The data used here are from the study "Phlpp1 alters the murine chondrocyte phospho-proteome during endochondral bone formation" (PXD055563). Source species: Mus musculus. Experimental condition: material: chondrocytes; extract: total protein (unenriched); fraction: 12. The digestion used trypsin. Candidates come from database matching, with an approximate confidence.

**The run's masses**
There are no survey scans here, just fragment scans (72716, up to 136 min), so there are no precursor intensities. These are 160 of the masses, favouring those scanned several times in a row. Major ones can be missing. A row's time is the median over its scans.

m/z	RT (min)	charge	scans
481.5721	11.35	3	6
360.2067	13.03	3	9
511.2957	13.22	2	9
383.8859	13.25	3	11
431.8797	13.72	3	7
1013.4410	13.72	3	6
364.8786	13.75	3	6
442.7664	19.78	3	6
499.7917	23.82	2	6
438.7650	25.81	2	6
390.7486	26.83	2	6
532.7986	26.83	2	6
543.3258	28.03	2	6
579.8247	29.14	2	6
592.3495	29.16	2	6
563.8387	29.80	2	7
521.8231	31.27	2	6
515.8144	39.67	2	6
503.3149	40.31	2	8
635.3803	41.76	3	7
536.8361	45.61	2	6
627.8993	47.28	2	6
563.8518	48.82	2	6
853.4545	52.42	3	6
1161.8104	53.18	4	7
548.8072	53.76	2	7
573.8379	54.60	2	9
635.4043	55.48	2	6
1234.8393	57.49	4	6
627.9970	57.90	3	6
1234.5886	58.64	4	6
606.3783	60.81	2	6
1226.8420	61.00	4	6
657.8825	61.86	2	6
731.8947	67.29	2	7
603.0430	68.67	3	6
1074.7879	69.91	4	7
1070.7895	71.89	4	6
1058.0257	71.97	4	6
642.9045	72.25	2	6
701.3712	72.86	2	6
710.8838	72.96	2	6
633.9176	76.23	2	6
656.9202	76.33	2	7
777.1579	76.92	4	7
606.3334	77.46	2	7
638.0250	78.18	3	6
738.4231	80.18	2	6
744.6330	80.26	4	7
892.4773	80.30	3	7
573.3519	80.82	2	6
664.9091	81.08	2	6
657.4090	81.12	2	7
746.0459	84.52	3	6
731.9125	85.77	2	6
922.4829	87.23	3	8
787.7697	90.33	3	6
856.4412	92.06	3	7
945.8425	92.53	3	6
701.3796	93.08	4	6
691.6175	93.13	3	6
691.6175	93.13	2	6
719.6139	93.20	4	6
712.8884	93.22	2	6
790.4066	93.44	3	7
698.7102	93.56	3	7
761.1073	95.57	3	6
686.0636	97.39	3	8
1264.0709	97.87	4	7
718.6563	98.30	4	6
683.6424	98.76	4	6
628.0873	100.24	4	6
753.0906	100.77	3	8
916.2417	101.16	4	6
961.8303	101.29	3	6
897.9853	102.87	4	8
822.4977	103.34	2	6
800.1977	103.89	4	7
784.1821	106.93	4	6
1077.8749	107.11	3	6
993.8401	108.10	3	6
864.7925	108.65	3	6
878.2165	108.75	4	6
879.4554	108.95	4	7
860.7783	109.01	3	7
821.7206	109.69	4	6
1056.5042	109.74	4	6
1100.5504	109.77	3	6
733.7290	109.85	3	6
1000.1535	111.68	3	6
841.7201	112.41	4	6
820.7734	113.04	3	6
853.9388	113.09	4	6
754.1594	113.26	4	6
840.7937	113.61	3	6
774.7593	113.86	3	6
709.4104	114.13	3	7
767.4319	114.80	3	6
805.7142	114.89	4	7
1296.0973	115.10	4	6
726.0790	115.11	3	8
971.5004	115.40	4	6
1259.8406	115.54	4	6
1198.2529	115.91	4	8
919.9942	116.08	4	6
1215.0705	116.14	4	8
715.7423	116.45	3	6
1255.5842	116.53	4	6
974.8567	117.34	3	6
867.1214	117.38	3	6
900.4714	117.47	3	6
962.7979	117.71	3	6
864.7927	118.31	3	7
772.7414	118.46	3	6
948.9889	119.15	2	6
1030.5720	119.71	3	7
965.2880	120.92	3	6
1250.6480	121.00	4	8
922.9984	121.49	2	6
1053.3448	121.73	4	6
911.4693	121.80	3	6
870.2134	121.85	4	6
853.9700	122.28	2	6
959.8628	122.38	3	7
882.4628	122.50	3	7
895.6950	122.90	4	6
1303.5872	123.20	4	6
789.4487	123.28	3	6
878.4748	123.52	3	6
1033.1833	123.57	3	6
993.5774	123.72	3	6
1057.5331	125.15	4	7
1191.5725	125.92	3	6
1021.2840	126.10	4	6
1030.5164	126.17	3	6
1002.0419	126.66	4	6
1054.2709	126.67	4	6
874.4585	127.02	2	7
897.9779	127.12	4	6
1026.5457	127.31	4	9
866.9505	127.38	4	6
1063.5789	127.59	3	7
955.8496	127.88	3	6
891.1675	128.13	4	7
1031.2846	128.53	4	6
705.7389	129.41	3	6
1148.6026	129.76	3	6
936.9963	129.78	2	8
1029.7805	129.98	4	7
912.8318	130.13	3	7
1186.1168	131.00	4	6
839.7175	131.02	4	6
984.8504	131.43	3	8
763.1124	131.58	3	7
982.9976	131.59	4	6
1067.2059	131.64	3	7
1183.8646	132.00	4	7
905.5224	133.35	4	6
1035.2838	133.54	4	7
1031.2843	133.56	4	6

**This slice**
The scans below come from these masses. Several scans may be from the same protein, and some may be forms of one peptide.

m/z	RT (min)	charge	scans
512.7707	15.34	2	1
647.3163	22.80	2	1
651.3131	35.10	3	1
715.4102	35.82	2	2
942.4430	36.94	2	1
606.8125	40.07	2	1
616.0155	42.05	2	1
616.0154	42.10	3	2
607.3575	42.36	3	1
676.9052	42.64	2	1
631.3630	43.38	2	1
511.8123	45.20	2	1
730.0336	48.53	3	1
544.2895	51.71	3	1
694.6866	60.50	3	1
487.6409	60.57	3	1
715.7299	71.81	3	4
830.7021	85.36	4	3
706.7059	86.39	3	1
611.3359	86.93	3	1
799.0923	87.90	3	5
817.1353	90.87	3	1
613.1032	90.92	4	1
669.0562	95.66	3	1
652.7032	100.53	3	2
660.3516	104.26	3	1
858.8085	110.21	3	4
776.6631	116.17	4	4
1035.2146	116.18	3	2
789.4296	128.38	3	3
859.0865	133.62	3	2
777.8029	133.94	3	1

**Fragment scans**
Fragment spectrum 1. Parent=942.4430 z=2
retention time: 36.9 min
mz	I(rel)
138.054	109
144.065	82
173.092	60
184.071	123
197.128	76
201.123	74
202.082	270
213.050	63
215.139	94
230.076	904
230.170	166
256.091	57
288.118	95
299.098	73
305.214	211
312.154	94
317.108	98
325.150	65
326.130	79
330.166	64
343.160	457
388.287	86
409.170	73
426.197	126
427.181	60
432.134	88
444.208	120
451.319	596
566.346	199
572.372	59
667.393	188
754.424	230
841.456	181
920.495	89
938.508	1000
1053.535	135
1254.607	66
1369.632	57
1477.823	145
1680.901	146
Potential peptides:
1. NDITADSNDPSSTDK[TMTpro] - almost certain, 99%
From: MKIAA3013 protein (Scaf11, Q6ZPE9)
Fragment ions: {"TA internal": 173.092, "IT-18 internal": 197.128, "a2": 202.082, "b2-17": 213.050, "IT internal": 215.139, "b2": 230.076, "TAD internal": 288.118, "DSN-18 internal": 299.098, "intact tag": 305.214, "DIT-18 internal": 312.154, "DSN internal": 317.108, "b3-18": 325.150, "b3-17": 326.130, "DIT internal": 330.166, "b3": 343.160, "b4-18": 426.197, "b4-17": 427.181, "DSND internal": 432.134, "b4": 444.208, "y1": 451.319, "y2": 566.346, "y3": 667.393, "y4": 754.424, "y5": 841.456, "y6-18": 920.495, "y6": 938.508, "y7": 1053.535, "y9": 1254.607, "y10": 1369.632}

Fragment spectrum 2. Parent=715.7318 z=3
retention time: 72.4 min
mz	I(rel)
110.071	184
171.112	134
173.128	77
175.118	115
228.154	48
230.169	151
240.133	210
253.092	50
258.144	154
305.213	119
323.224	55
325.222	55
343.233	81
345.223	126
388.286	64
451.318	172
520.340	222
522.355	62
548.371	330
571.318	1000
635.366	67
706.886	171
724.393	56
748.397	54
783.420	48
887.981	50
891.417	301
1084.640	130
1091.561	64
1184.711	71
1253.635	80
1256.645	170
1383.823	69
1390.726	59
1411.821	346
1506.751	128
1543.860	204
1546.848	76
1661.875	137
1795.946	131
Potential peptides:
1. IGSLIDVNQSK[TMTpro]DPEGLR - almost certain, 99%
From: Protein mago nashi homolog 2 (Magohb, Q9CQL1) (or a close relative)
Fragment ions: {"b2": 171.112, "y1": 175.118, "b3-18": 240.133, "b3": 258.144, "intact tag": 305.213, "y3": 345.223, "y5": 571.318, "SK[TMTpro]D internal": 635.366, "y10^2": 724.393, "y13^2": 887.981, "y11": 1546.848, "y12": 1661.875}

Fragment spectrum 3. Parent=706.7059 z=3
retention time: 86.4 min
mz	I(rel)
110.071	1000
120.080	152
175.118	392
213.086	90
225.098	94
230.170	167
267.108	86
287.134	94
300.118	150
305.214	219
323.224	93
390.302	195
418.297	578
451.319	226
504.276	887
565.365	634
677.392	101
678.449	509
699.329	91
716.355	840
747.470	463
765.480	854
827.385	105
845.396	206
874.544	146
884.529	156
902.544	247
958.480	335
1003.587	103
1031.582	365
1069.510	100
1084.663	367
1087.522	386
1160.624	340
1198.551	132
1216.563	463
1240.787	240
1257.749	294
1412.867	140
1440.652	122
Potential peptides:
1. [TMTpro]-IFLSHEELEPDSIER - almost certain, 99%
From: Multidrug resistance-associated protein 1 (Abcc1, O35379)
Fragment ions: {"H immonium": 110.071, "F immonium": 120.080, "y1": 175.118, "PD internal": 213.086, "SH internal": 225.098, "HE internal": 267.108, "y2-17": 287.134, "PDS internal": 300.118, "intact tag": 305.214, "a1": 390.302, "b1": 418.297, "y4": 504.276, "b2": 565.365, "b3": 678.449, "y6-17": 699.329, "y6": 716.355, "b4-18": 747.470, "b4": 765.480, "y7-18": 827.385, "y7": 845.396, "a5": 874.544, "b5-18": 884.529, "b5": 902.544, "y8": 958.480, "a6": 1003.587, "b6": 1031.582, "y9-18": 1069.510, "y9": 1087.522, "b7": 1160.624, "y10-18": 1198.551, "y10": 1216.563, "y12": 1440.652}

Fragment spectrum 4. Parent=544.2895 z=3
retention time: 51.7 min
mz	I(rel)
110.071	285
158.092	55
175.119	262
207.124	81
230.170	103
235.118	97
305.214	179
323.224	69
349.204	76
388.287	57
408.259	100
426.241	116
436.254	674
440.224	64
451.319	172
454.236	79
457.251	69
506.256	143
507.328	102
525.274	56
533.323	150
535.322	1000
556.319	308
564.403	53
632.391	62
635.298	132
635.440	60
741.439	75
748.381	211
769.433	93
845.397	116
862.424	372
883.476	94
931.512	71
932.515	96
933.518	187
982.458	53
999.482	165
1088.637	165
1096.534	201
Potential peptides:
1. [TMTpro]-MVPHNLETTER - almost certain, 99%
From: Sister chromatid cohesion protein PDS5 homolog B (Pds5b, Q4VA53)
Fragment ions: {"H immonium": 110.071, "y1-17": 158.092, "y1": 175.119, "PH-28 internal": 207.124, "PH internal": 235.118, "intact tag": 305.214, "a1": 408.259, "b1": 436.254, "y4": 506.256, "a2": 507.328, "b2": 535.322, "y5": 635.298, "a4": 741.439, "y6": 748.381, "b4": 769.433, "y7-17": 845.397, "y7": 862.424, "b5": 883.476, "y8-17": 982.458, "y8": 999.482, "y9": 1096.534}

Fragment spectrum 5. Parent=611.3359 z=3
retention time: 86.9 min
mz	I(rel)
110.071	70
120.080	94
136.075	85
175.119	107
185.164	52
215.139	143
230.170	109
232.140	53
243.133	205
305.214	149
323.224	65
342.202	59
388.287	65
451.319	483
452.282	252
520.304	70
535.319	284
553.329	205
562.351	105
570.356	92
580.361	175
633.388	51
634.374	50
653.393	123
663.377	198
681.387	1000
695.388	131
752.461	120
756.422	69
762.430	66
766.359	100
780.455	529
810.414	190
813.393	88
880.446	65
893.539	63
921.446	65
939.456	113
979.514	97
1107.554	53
Potential peptides:
1. [TMTpro]-FTQVLEDDEK[TMTpro] - almost certain, 99%
From: Sister chromatid cohesion protein PDS5 homolog B (Pds5b, Q4VA53)
Fragment ions: {"F immonium": 120.080, "LE-28 internal": 215.139, "LE internal": 243.133, "intact tag": 305.214, "VLE internal": 342.202, "y1": 451.319, "b1": 452.282, "b2-18": 535.319, "b2": 553.329, "y2-18": 562.351, "y2": 580.361, "a3": 653.393, "b3-18": 663.377, "b3": 681.387, "y3": 695.388, "a4": 752.461, "b4": 780.455, "y4": 810.414, "b5": 893.539, "y5-18": 921.446, "y5": 939.456}

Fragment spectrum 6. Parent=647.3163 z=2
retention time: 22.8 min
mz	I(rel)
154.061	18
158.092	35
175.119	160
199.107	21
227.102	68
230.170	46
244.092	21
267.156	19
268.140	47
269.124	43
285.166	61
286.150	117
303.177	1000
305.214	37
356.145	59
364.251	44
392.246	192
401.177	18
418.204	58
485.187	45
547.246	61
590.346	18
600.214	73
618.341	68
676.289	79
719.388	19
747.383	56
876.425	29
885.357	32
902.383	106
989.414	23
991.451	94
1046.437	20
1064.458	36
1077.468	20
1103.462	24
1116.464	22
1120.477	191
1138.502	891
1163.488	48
Potential peptides:
1. [TMTpro]-SPEEEDQR - almost certain, 99%
From: Nestin (Nes, Q6P5H2)
Fragment ions: {"y1-17": 158.092, "y1": 175.119, "PE-28 internal": 199.107, "PE internal": 227.102, "DQ internal": 244.092, "y2-18": 285.166, "y2-17": 286.150, "y2": 303.177, "intact tag": 305.214, "PEE internal": 356.145, "a1": 364.251, "b1": 392.246, "y3-17": 401.177, "y3": 418.204, "PEEE internal": 485.187, "y4": 547.246, "a3": 590.346, "PEEED internal": 600.214, "b3": 618.341, "y5": 676.289, "a4": 719.388, "b4": 747.383, "b5": 876.425, "y7-17": 885.357, "y7": 902.383, "b6": 991.451}

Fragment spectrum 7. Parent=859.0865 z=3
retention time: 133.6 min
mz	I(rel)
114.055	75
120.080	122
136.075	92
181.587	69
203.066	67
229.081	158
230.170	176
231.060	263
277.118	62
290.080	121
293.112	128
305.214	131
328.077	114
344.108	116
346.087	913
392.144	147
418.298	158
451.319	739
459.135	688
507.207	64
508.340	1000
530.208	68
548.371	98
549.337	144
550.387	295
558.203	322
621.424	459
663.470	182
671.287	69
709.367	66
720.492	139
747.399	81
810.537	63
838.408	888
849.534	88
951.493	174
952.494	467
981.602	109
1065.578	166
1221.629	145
Potential peptides:
1. [Acetyl]-ADDDVLFEDVYELC[Carbamidomethyl]EVIGK[TMTpro] - almost certain, 99%
From: Peripheral plasma membrane protein CASK (Cask, O70589)
Fragment ions: {"b1": 114.055, "F immonium": 120.080, "Y immonium": 136.075, "DD-28 internal": 203.066, "b2": 229.081, "DD internal": 231.060, "FE internal": 277.118, "C[Carbamidomethyl]E internal": 290.080, "YE internal": 293.112, "intact tag": 305.214, "b3": 344.108, "DDD internal": 346.087, "FED internal": 392.144, "y1": 451.319, "b4": 459.135, "EDVY internal": 507.207, "y2": 508.340, "a5": 530.208, "b5": 558.203, "y3": 621.424, "b6": 671.287, "y4": 720.492, "y5": 849.534}
Apparently also in the isolation window: [TMTpro]-IMC[Carbamidomethyl]EILSSLQIGNFLVK[TMTpro]/3 at m/z 858.49, with b2 549.337, y2 550.387, y3 663.470, b3 709.367, y4 810.537, b4 838.408, b5 951.493, y6 981.602

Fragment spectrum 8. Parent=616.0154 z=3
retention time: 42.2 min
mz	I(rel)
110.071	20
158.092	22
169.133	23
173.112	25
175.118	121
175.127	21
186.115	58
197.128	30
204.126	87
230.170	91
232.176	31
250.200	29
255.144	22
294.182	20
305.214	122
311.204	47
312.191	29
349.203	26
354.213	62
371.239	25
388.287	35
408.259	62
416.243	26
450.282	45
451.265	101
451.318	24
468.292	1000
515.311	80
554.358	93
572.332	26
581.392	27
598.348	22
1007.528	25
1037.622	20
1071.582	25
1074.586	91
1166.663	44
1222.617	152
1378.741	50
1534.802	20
Potential peptides:
1. [TMTpro]-K[TMTpro]GNEEPDPPVR - almost certain, 99%
From: Advillin (Avil, O88398)
Fragment ions: {"y1-17": 158.092, "PV-28 internal": 169.133, "y1": 175.118, "PV internal": 197.128, "PPV internal": 294.182, "intact tag": 305.214, "y3-17": 354.213, "y3": 371.239, "y4-18": 450.282, "y4-17": 451.265, "y4": 468.292, "b4": 1037.622, "b5": 1166.663, "b7": 1378.741}

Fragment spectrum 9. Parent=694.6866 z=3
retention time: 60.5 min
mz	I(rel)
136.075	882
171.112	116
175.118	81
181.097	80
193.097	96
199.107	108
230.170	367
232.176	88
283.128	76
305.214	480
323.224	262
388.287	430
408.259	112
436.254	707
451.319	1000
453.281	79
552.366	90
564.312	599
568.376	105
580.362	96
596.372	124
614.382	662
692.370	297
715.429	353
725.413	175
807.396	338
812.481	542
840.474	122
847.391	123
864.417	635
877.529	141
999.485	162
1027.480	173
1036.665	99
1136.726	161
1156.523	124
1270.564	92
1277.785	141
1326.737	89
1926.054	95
Potential peptides:
1. [TMTpro]-MQQN[Deamidated]GYENPTYK[TMTpro] - almost certain, 99%
From: Amyloid-beta precursor protein (App, P12023)
Fragment ions: {"Y immonium": 136.075, "PT-28 internal": 171.112, "PT-18 internal": 181.097, "PT internal": 199.107, "intact tag": 305.214, "a1": 408.259, "b1": 436.254, "y1": 451.319, "b2": 564.312, "y2-18": 596.372, "y2": 614.382, "b3": 692.370, "y3": 715.429, "b4": 807.396, "y4": 812.481, "b5-17": 847.391, "b5": 864.417, "a6": 999.485, "b6": 1027.480, "b7": 1156.523, "b8": 1270.564}

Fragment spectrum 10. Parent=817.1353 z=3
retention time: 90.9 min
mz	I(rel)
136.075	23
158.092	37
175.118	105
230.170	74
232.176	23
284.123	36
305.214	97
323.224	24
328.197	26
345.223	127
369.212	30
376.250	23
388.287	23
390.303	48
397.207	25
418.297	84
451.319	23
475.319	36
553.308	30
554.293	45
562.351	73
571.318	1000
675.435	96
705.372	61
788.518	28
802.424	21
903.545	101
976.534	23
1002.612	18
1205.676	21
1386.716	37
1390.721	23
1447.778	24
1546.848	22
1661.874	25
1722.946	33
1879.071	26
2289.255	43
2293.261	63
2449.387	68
Relative to scan 2, this peptide measures about 304.21 Da heavier. Recurring here: that scan's y1, y3, y5, y11 and y12. Moved by the same mass: that scan's b2 to 475.319, b3 to 562.351.
Potential peptides:
1. [TMTpro]-IGSLIDVNQSK[TMTpro]DPEGLR - almost certain, 99%
From: Protein mago nashi homolog 2 (Magohb, Q9CQL1) (or a close relative)
Fragment ions: {"y1-17": 158.092, "y1": 175.118, "PEG internal": 284.123, "intact tag": 305.214, "y3-17": 328.197, "y3": 345.223, "a1": 390.303, "PEGL internal": 397.207, "b1": 418.297, "b2": 475.319, "y5-18": 553.308, "y5-17": 554.293, "b3": 562.351, "y5": 571.318, "b4": 675.435, "b5": 788.518, "b6": 903.545, "b7": 1002.612, "y8": 1205.676, "y10": 1447.778, "y11": 1546.848, "y12": 1661.874, "b12": 1879.071, "parent": 2449.387}

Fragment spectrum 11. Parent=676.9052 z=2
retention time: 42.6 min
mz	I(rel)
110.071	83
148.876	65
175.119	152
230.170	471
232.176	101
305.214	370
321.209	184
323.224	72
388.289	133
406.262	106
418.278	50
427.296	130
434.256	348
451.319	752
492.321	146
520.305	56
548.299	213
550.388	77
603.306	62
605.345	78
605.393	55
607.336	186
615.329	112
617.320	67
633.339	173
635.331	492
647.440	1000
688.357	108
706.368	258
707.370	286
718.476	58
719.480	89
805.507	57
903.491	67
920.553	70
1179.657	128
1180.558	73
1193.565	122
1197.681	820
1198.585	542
Potential peptides:
1. [TMTpro]-ENSAPVK[TMTpro] - almost certain, 99%
From: Peripheral plasma membrane protein CASK (Cask, O70589)
Fragment ions: {"intact tag": 305.214, "a1": 406.262, "b1": 434.256, "y1": 451.319, "a2": 520.305, "b2": 548.299, "y2": 550.388, "a3": 607.336, "b3-18": 617.320, "b3": 635.331, "y3": 647.440, "b4-18": 688.357, "b4": 706.368, "y4": 718.476, "y5": 805.507}

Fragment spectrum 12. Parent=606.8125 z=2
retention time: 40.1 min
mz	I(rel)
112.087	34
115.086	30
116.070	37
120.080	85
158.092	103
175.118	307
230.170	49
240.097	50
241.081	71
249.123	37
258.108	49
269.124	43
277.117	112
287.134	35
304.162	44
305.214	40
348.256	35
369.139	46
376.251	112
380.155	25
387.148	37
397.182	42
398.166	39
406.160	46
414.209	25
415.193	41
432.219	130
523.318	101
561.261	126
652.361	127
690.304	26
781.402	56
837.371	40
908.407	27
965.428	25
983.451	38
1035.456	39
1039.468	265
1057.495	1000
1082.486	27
Potential peptides:
1. [TMTpro]-AFEEQER - almost certain, 99%
From: Multidrug resistance-associated protein 1 (Abcc1, O35379)
Fragment ions: {"R-17 immonium": 112.087, "F immonium": 120.080, "y1-17": 158.092, "y1": 175.118, "y2-17": 287.134, "y2": 304.162, "intact tag": 305.214, "a1": 348.256, "EEQ-18 internal": 369.139, "b1": 376.251, "EEQ internal": 387.148, "FEE internal": 406.160, "y3-18": 414.209, "y3-17": 415.193, "y3": 432.219, "b2": 523.318, "y4": 561.261, "b3": 652.361, "y5": 690.304, "b4": 781.402, "y6": 837.371}

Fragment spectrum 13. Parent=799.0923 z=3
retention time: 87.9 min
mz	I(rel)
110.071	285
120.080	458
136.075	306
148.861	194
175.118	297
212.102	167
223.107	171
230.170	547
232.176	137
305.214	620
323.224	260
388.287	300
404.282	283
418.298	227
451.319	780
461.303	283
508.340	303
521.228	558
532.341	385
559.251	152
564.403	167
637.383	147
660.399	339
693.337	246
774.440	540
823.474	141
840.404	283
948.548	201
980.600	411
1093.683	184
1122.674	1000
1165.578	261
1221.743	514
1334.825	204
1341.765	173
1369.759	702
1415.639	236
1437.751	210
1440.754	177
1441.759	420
Potential peptides:
1. [TMTpro]-VGAQNFEDVSYESTLK[TMTpro] - almost certain, 99%
From: Thimet oligopeptidase (Thop1, Q8C1A5)
Fragment ions: {"F immonium": 120.080, "Y immonium": 136.075, "intact tag": 305.214, "b1": 404.282, "y1": 451.319, "b2": 461.303, "b3": 532.341, "y2": 564.403, "b4": 660.399, "b5": 774.440, "b8": 1165.578}
Apparently also in the isolation window: [TMTpro]-K[TMTpro]GADIMYTGTLDC[Carbamidomethyl]WR/3 at m/z 799.08, with y1 175.118, y3 521.228, b4 980.600, b5 1093.683, y11 1415.639

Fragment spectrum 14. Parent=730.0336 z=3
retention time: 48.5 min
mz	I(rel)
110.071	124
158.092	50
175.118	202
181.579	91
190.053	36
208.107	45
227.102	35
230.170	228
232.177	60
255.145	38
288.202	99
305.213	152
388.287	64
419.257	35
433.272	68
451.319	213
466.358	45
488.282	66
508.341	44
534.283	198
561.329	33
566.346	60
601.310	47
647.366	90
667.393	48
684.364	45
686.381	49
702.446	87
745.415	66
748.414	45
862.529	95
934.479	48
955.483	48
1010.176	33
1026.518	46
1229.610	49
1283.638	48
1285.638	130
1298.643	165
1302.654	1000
Compared with scan 1, this peptide measures about 304.21 Da heavier. Shared peaks include that scan's y1, y2 and y3. Shifted by that mass: scan 1's b2 to 534.283, b3 to 647.366, b4 to 748.414.
Potential peptides:
1. [TMTpro]-NDITADSNDPSSTDK[TMTpro] - almost certain, 99%
From: MKIAA3013 protein (Scaf11, Q6ZPE9)
Fragment ions: {"intact tag": 305.213, "b1": 419.257, "y1": 451.319, "b2": 534.283, "y2": 566.346, "b3": 647.366, "y3": 667.393, "b4": 748.414, "b6": 934.479}

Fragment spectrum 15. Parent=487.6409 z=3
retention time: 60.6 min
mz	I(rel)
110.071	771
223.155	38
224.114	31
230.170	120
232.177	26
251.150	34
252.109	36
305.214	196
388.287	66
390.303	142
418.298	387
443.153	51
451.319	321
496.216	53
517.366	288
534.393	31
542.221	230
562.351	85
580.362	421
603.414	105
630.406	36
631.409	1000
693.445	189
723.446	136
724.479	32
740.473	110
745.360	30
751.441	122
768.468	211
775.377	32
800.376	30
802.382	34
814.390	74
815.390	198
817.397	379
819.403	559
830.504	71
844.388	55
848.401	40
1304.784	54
Potential peptides:
1. [TMTpro]-IVNHLEK[TMTpro] - almost certain, 99%
From: Nestin (Nes, Q6P5H2)
Fragment ions: {"H immonium": 110.071, "HL-28 internal": 223.155, "NH-28 internal": 224.114, "HL internal": 251.150, "NH internal": 252.109, "intact tag": 305.214, "a1": 390.303, "b1": 418.298, "y1": 451.319, "b2": 517.366, "y2-18": 562.351, "y2": 580.362, "a3": 603.414, "b3": 631.409, "y3": 693.445, "a4": 740.473, "b4-17": 751.441, "b4": 768.468, "y4": 830.504}

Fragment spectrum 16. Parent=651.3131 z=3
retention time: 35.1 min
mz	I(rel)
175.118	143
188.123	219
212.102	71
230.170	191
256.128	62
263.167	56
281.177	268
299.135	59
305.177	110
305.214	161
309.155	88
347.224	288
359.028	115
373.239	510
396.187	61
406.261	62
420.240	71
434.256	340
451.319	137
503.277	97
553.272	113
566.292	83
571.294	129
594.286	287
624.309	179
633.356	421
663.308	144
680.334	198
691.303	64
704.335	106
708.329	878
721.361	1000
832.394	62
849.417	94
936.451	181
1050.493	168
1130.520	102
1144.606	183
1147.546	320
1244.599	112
Potential peptides:
1. [TMTpro]-EC[Carbamidomethyl]NPPNSQPASYQR - almost certain, 99%
From: Peptidyl-prolyl cis-trans isomerase G (Ppig, A2AR02)
Fragment ions: {"y1": 175.118, "NP internal": 212.102, "PAS internal": 256.128, "PNS internal": 299.135, "intact tag": 305.214, "NPP internal": 309.155, "PPNS internal": 396.187, "a1": 406.261, "b1": 434.256, "y4": 553.272, "a2": 566.292, "b2": 594.286, "y5": 624.309, "a3": 680.334, "b3-17": 691.303, "y6-17": 704.335, "b3": 708.329, "y6": 721.361, "y7-17": 832.394, "y7": 849.417, "y8": 936.451, "y9": 1050.493, "y10-17": 1130.520, "y10": 1147.546, "y11": 1244.599}

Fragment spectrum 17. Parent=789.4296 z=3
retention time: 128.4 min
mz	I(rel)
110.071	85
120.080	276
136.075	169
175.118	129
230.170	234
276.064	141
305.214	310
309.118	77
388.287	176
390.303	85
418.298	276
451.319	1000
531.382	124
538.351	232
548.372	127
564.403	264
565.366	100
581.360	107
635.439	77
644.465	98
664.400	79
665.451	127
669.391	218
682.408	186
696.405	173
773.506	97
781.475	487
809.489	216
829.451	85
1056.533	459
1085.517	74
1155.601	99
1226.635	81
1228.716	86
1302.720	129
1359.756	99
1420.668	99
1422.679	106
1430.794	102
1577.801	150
Potential peptides:
1. [TMTpro]-LYTVC[Carbamidomethyl]DVAMNIIMSK[TMTpro] - almost certain, 99%
From: Sister chromatid cohesion protein PDS5 homolog B (Pds5b, Q4VA53)
Fragment ions: {"Y immonium": 136.075, "C[Carbamidomethyl]D internal": 276.064, "intact tag": 305.214, "a1": 390.303, "b1": 418.298, "y1": 451.319, "y2": 538.351, "b2": 581.360, "b3-18": 664.400, "y3": 669.391, "b3": 682.408, "b4": 781.475, "b6": 1056.533, "b7": 1155.601, "b8": 1226.635}

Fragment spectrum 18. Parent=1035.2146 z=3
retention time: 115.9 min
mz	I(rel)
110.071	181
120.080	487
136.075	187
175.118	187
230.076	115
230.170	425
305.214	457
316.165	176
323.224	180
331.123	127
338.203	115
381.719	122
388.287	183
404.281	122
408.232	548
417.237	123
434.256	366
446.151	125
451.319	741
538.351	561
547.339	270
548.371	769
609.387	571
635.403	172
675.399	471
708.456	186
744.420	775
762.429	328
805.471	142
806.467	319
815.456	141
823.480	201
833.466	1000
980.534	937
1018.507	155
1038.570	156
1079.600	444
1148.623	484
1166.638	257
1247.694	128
Potential peptides:
1. [TMTpro]-EIQSAFVSVLSENDELSQDVASK[TMTpro] - almost certain, 99%
From: Proteasome adapter and scaffold protein ECM29 (Ecpas, Q6PDI5)
Fragment ions: {"F immonium": 120.080, "ND internal": 230.076, "intact tag": 305.214, "SEN internal": 331.123, "b1": 434.256, "SEND internal": 446.151, "y1": 451.319, "y2": 538.351, "b2": 547.339, "y3": 609.387, "b3": 675.399, "y4": 708.456, "b4-18": 744.420, "b4": 762.429, "y5-18": 805.471, "b5-18": 815.456, "y5": 823.480, "b5": 833.466, "b6": 980.534, "y7": 1038.570, "b7": 1079.600, "b8-18": 1148.623, "b8": 1166.638, "b9-18": 1247.694}

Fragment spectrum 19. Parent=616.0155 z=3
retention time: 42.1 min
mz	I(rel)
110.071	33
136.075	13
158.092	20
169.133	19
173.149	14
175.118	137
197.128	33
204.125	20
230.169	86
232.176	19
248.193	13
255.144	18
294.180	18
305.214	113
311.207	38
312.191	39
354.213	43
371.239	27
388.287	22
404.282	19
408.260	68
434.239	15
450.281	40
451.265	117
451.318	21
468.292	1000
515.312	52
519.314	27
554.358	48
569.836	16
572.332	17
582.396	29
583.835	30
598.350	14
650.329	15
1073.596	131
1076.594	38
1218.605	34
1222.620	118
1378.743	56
The same precursor as scan 8 and at about the same time. Shared peaks include that scan's b7, y1, y3 and y4.
Potential peptides:
1. [TMTpro]-K[TMTpro]GNEEPDPPVR - almost certain, 99%
From: Advillin (Avil, O88398)
Fragment ions: {"y1-17": 158.092, "PV-28 internal": 169.133, "y1": 175.118, "PV internal": 197.128, "PPV internal": 294.180, "intact tag": 305.214, "y3-17": 354.213, "y3": 371.239, "y4-18": 450.281, "y4-17": 451.265, "y4": 468.292, "b4^2": 519.314, "b5^2": 583.835, "b7": 1378.743}

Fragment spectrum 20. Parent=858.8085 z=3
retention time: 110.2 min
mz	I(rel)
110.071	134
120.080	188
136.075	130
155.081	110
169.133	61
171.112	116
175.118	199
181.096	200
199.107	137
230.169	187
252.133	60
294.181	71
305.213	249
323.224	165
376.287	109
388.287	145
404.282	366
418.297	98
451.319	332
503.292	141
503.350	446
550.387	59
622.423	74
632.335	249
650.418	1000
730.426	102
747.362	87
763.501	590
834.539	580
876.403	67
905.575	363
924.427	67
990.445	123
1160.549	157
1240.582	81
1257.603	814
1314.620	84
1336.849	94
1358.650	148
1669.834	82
Potential peptides:
1. [TMTpro]-VVFIAAPTITPGLNEDESLQR - almost certain, 99%
From: Peripheral plasma membrane protein CASK (Cask, O70589)
Fragment ions: {"F immonium": 120.080, "PG internal": 155.081, "GL internal": 171.112, "y1": 175.118, "PT-18 internal": 181.096, "PT internal": 199.107, "intact tag": 305.213, "a1": 376.287, "b1": 404.282, "y4": 503.292, "b2": 503.350, "a3": 622.423, "y5": 632.335, "b3": 650.418, "y6": 747.362, "b4": 763.501, "b5": 834.539, "y7": 876.403, "b6": 905.575, "y8": 990.445, "y10": 1160.549, "y11-17": 1240.582, "y11": 1257.603, "y12": 1358.650, "y15": 1669.834}

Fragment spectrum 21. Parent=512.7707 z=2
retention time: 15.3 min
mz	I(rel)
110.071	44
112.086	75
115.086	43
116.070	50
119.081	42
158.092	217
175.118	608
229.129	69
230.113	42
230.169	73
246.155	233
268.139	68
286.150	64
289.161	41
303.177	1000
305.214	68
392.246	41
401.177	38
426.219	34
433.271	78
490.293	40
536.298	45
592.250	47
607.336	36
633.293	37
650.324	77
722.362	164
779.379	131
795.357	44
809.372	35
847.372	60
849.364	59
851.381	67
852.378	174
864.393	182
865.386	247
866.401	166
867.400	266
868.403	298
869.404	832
Potential peptides:
1. [TMTpro]-SGSADGAR - almost certain, 99%
From: Proline and serine-rich protein 2 (Proser2, Q8C5R2)
Fragment ions: {"R-17 immonium": 112.086, "y1-17": 158.092, "y1": 175.118, "y2-17": 229.129, "y2": 246.155, "y3-17": 286.150, "y3": 303.177, "intact tag": 305.214, "b1": 392.246, "y4-17": 401.177, "b3": 536.298, "b4": 607.336, "y7": 633.293, "b5": 722.362, "b6": 779.379}

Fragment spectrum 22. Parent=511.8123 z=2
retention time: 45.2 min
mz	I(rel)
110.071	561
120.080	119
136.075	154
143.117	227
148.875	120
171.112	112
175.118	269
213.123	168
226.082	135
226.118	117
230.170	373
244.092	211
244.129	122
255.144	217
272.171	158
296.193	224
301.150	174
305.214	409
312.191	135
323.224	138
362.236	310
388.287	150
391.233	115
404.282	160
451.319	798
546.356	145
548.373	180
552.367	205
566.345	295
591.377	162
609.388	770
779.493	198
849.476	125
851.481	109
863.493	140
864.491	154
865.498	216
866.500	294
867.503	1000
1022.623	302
Potential peptides:
1. SGVGLGTK[TMTpro] - almost certain, 99%
From: Proteasome adapter and scaffold protein ECM29 (Ecpas, Q6PDI5)
Fragment ions: {"b3-18": 226.118, "b3": 244.129, "b4": 301.150, "intact tag": 305.214, "y1": 451.319, "y2": 552.367, "y3-18": 591.377, "y3": 609.388, "y5": 779.493}

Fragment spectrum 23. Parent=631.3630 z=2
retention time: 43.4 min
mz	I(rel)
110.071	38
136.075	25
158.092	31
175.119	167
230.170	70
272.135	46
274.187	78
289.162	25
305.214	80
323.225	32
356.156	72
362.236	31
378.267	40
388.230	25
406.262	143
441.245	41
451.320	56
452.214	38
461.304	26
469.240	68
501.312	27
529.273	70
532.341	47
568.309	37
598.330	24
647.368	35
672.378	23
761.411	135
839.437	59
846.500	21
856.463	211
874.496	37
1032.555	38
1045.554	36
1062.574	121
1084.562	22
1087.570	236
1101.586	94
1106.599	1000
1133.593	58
Potential peptides:
1. [TMTpro]-TPSGNLVNR - almost certain, 99%
From: Multidrug resistance-associated protein 1 (Abcc1, O35379)
Fragment ions: {"y1-17": 158.092, "y1": 175.119, "y2-17": 272.135, "y2": 289.162, "intact tag": 305.214, "PSGN internal": 356.156, "a1": 378.267, "y3": 388.230, "b1": 406.262, "NLVN internal": 441.245, "PSGNL internal": 469.240, "y4": 501.312, "PSGNLV internal": 568.309, "y5-17": 598.330, "b4": 647.368, "y6": 672.378, "b5": 761.411, "y8-17": 839.437, "a6": 846.500, "y8": 856.463, "b6": 874.496}

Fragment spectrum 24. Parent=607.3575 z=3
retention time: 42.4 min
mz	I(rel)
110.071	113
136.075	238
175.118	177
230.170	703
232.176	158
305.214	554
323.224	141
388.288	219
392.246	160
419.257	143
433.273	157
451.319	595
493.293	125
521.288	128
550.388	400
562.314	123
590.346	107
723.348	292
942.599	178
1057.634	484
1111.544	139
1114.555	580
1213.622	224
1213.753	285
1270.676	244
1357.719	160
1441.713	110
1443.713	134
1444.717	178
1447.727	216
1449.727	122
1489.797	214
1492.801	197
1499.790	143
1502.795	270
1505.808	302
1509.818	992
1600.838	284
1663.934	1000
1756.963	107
Potential peptides:
1. [TMTpro]-SESDK[TMTpro]DVK[TMTpro] - highly likely, 85%
From: Serine and arginine-rich splicing factor 11 (Srsf11, E9Q6E5)
Fragment ions: {"intact tag": 305.214, "b1": 392.246, "y1": 451.319, "a2": 493.293, "b2": 521.288, "y2": 550.388, "b4": 723.348, "b6": 1270.676}

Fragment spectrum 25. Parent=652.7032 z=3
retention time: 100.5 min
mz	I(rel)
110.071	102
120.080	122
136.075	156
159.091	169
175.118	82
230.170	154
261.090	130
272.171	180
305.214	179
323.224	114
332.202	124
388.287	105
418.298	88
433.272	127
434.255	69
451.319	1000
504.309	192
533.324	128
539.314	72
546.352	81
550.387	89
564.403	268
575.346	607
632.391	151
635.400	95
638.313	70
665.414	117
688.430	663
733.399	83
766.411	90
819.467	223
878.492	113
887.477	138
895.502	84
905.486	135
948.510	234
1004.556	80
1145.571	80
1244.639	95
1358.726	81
Potential peptides:
1. [TMTpro]-QAAIMELDDTLK[TMTpro] - almost certain, 99%
From: Serine/threonine-protein phosphatase 2A catalytic subunit beta isoform (Ppp2cb, P62715) (or a close relative)
Fragment ions: {"ME internal": 261.090, "intact tag": 305.214, "b1": 433.272, "y1": 451.319, "b2": 504.309, "y2": 564.403, "b3": 575.346, "b4": 688.430, "b5": 819.467, "y5": 895.502, "b6": 948.510}

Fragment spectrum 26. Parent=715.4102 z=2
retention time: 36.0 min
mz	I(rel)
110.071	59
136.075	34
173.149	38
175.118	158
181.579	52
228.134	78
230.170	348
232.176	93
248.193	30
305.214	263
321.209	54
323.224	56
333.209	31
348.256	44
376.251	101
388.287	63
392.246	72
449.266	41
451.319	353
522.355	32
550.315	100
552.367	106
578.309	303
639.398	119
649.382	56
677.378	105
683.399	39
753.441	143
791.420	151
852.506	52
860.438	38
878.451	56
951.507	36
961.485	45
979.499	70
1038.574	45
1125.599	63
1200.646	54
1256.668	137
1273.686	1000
Potential peptides:
1. [TMTpro]-SGEVNSTK[TMTpro] - almost certain, 99%
From: MKIAA3013 protein (Scaf11, Q6ZPE9)
Fragment ions: {"intact tag": 305.214, "b1": 392.246, "b2": 449.266, "y1": 451.319, "a3": 550.315, "y2": 552.367, "b3": 578.309, "y3": 639.398, "a4": 649.382, "b4": 677.378, "y4": 753.441, "b5": 791.420, "y5": 852.506, "b6-18": 860.438, "b6": 878.451, "a7": 951.507, "b7-18": 961.485, "b7": 979.499, "y7": 1038.574}

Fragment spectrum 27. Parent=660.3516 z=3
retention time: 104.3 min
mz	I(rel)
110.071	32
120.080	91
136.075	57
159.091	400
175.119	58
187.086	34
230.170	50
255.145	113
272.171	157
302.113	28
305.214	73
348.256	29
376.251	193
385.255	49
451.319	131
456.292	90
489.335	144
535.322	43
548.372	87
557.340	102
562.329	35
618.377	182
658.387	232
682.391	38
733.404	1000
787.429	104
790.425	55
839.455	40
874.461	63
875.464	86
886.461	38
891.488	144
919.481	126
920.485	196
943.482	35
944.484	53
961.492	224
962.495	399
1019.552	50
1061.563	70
Potential peptides:
1. [TMTpro]-ALEDWVSSETTALPR - almost certain, 99%
From: DDB1- and CUL4-associated factor 8 (Dcaf8, Q8N7N5)
Fragment ions: {"W immonium": 159.091, "y1": 175.119, "y2-17": 255.145, "y2": 272.171, "DW internal": 302.113, "intact tag": 305.214, "a1": 348.256, "b1": 376.251, "y3": 385.255, "y4": 456.292, "b2": 489.335, "y5": 557.340, "b3": 618.377, "y6": 658.387, "b4": 733.404, "y7": 787.429, "y8": 874.461, "a5": 891.488, "b5": 919.481, "y9-18": 943.482, "y9": 961.492}

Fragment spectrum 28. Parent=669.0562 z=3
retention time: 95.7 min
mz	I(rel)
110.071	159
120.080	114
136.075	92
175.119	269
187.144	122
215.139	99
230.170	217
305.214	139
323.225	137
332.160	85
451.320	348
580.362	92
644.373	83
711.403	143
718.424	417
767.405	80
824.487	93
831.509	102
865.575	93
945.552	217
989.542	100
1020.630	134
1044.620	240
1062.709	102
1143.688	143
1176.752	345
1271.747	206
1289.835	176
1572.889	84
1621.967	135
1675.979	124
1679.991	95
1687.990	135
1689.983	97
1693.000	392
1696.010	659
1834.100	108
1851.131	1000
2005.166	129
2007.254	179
Potential peptides: not identified

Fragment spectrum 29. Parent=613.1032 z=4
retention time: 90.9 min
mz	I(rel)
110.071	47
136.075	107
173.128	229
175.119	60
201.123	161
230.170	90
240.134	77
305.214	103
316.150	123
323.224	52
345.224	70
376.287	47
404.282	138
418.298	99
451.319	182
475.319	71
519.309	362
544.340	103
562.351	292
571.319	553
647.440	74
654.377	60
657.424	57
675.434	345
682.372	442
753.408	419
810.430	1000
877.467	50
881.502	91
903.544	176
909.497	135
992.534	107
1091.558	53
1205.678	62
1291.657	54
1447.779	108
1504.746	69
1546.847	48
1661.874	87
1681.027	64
Same neutral mass as scan 10, at another charge and at about the same time. The peaks in common include that scan's b6, y1, y3, y5, y8, y10, y11 and y12.
Potential peptides:
1. [TMTpro]-IGSLIDVNQSK[TMTpro]DPEGLR - almost certain, 99%
From: Protein mago nashi homolog 2 (Magohb, Q9CQL1) (or a close relative)
Fragment ions: {"y1": 175.119, "intact tag": 305.214, "y3": 345.224, "b1": 418.298, "b2": 475.319, "b3-18": 544.340, "b3": 562.351, "y5": 571.319, "a4": 647.440, "b4-18": 657.424, "b4": 675.434, "b6": 903.544, "y8": 1205.678, "y10": 1447.779, "y11": 1546.847, "y12": 1661.874}

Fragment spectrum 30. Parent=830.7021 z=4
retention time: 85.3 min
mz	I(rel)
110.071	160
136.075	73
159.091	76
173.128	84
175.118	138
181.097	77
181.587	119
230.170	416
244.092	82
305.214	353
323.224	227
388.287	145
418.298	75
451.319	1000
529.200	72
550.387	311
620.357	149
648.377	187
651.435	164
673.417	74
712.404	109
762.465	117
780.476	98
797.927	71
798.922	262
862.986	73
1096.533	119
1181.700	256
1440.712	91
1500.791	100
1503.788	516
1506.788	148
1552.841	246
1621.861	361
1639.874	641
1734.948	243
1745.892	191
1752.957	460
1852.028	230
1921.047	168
Potential peptides:
1. [TMTpro]-SLDK[TMTpro]ENQESLVSLNEGGMETVK[TMTpro] - almost certain, 99%
From: Nestin (Nes, Q6P5H2)
Fragment ions: {"EN internal": 244.092, "intact tag": 305.214, "y1": 451.319, "y2": 550.387, "b3": 620.357, "b6^2": 648.377, "y3": 651.435, "b7^2": 712.404, "y4-18": 762.465, "y4": 780.476, "b5": 1181.700, "b8": 1552.841, "b9-18": 1621.861, "b9": 1639.874, "b10-18": 1734.948, "b10": 1752.957, "b11": 1852.028, "b12-18": 1921.047}

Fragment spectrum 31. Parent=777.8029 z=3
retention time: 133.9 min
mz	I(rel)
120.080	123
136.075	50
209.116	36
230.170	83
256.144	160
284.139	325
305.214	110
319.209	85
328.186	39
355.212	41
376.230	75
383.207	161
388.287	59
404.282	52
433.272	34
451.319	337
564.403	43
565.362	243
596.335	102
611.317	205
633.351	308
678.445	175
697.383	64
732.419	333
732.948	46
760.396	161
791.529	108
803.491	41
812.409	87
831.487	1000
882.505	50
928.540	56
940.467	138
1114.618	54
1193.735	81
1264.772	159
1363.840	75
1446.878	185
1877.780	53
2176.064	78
Potential peptides:
1. [TMTpro]-VNDVVPWVLDVILNK[TMTpro] - almost certain, 99%
From: Proteasome adapter and scaffold protein ECM29 (Ecpas, Q6PDI5)
Fragment ions: {"PW-28 internal": 256.144, "PW internal": 284.139, "intact tag": 305.214, "VLD internal": 328.186, "VPW internal": 383.207, "b1": 404.282, "y1": 451.319, "y2": 565.362, "PWVLD internal": 611.317, "b3": 633.351, "y3": 678.445, "b4": 732.419, "y4": 791.529, "a5": 803.491, "b5": 831.487, "b6": 928.540, "b7": 1114.618}

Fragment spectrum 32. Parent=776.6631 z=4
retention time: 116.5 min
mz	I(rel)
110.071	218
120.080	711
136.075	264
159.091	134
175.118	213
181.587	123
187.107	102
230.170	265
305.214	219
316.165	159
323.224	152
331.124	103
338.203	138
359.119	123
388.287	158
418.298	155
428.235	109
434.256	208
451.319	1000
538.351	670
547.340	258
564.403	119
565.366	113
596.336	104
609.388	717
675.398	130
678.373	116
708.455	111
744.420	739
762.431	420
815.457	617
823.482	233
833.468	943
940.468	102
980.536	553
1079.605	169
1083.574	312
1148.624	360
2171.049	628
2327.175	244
The same neutral mass as scan 18, at another charge. Shared peaks include that scan's b5, b6, b7, y1, y2, y3, y4 and y5.
Potential peptides:
1. [TMTpro]-EIQSAFVSVLSENDELSQDVASK[TMTpro] - almost certain, 99%
From: Proteasome adapter and scaffold protein ECM29 (Ecpas, Q6PDI5)
Fragment ions: {"F immonium": 120.080, "VS internal": 187.107, "intact tag": 305.214, "SEN internal": 331.124, "END internal": 359.119, "b1": 434.256, "y1": 451.319, "y2": 538.351, "b2": 547.340, "y3": 609.388, "b3": 675.398, "y4": 708.455, "b4-18": 744.420, "b4": 762.431, "b5-18": 815.457, "y5": 823.482, "b5": 833.468, "b6": 980.536, "b7": 1079.605, "b8-18": 1148.624}

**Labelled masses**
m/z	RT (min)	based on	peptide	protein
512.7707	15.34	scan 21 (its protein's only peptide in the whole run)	[TMTpro]-SGSADGAR	Proser2 (rests on one peptide)
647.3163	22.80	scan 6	[TMTpro]-SPEEEDQR	Nes
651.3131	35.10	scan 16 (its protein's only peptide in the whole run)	[TMTpro]-EC[Carbamidomethyl]NPPNSQPASYQR	Ppig (rests on one peptide)
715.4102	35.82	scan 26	[TMTpro]-SGEVNSTK[TMTpro]	Scaf11
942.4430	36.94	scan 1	NDITADSNDPSSTDK[TMTpro]	Scaf11
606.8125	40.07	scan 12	[TMTpro]-AFEEQER	Abcc1
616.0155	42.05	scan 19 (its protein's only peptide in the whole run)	[TMTpro]-K[TMTpro]GNEEPDPPVR	Avil (rests on one peptide)
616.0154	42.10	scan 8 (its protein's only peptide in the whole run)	[TMTpro]-K[TMTpro]GNEEPDPPVR	Avil (rests on one peptide)
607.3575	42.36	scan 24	[TMTpro]-SESDK[TMTpro]DVK[TMTpro]	Srsf11
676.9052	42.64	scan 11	[TMTpro]-ENSAPVK[TMTpro]	Cask
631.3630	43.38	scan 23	[TMTpro]-TPSGNLVNR	Abcc1
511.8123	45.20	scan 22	SGVGLGTK[TMTpro]	Ecpas
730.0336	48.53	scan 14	[TMTpro]-NDITADSNDPSSTDK[TMTpro]	Scaf11
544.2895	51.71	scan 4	[TMTpro]-MVPHNLETTER	Pds5b
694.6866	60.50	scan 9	[TMTpro]-MQQN[Deamidated]GYENPTYK[TMTpro]	App
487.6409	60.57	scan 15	[TMTpro]-IVNHLEK[TMTpro]	Nes
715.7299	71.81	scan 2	IGSLIDVNQSK[TMTpro]DPEGLR	Magohb (or a close relative)
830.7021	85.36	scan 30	[TMTpro]-SLDK[TMTpro]ENQESLVSLNEGGMETVK[TMTpro]	Nes
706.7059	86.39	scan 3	[TMTpro]-IFLSHEELEPDSIER	Abcc1
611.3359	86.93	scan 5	[TMTpro]-FTQVLEDDEK[TMTpro]	Pds5b
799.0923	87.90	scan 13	[TMTpro]-VGAQNFEDVSYESTLK[TMTpro]	Thop1
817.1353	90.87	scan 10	[TMTpro]-IGSLIDVNQSK[TMTpro]DPEGLR	Magohb (or a close relative)
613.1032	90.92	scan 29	[TMTpro]-IGSLIDVNQSK[TMTpro]DPEGLR	Magohb (or a close relative)
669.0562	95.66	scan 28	unknown	-
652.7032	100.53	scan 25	[TMTpro]-QAAIMELDDTLK[TMTpro]	Ppp2cb (or a close relative)
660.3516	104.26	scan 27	[TMTpro]-ALEDWVSSETTALPR	Dcaf8
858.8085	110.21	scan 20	[TMTpro]-VVFIAAPTITPGLNEDESLQR	Cask
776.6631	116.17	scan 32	[TMTpro]-EIQSAFVSVLSENDELSQDVASK[TMTpro]	Ecpas
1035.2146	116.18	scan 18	[TMTpro]-EIQSAFVSVLSENDELSQDVASK[TMTpro]	Ecpas
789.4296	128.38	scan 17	[TMTpro]-LYTVC[Carbamidomethyl]DVAMNIIMSK[TMTpro]	Pds5b
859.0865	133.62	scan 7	[Acetyl]-ADDDVLFEDVYELC[Carbamidomethyl]EVIGK[TMTpro]	Cask
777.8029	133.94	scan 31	[TMTpro]-VNDVVPWVLDVILNK[TMTpro]	Ecpas

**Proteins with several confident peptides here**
- Scans 1, 14 and 26: 2 peptides of MKIAA3013 protein (Scaf11, Q6ZPE9). These scans cover residues 1053-1067 and 1425-1432 of its 1461 residues.
- Scans 3, 12 and 23: 3 peptides of Multidrug resistance-associated protein 1 (Abcc1, O35379). These scans cover residues 619-633, 1064-1072 and 1164-1170 of its 1528 residues.
- Scans 4, 5 and 17: 3 peptides of Sister chromatid cohesion protein PDS5 homolog B (Pds5b, Q4VA53). These scans cover residues 463-473, 549-558 and 1065-1079 of its 1446 residues.
- Scans 6, 15 and 30: 3 peptides of Nestin (Nes, Q6P5H2). These scans cover residues 819-826, 949-955 and 1084-1105 of its 1864 residues.
- Scans 7, 11 and 20: 3 peptides of Peripheral plasma membrane protein CASK (Cask, O70589). These scans cover residues 2-20, 153-159 and 854-874 of its 926 residues.
- Scans 18, 22, 31 and 32: 3 peptides of Proteasome adapter and scaffold protein ECM29 (Ecpas, Q6PDI5). These scans cover residues 930-944, 980-1002 and 1364-1371 of its 1840 residues.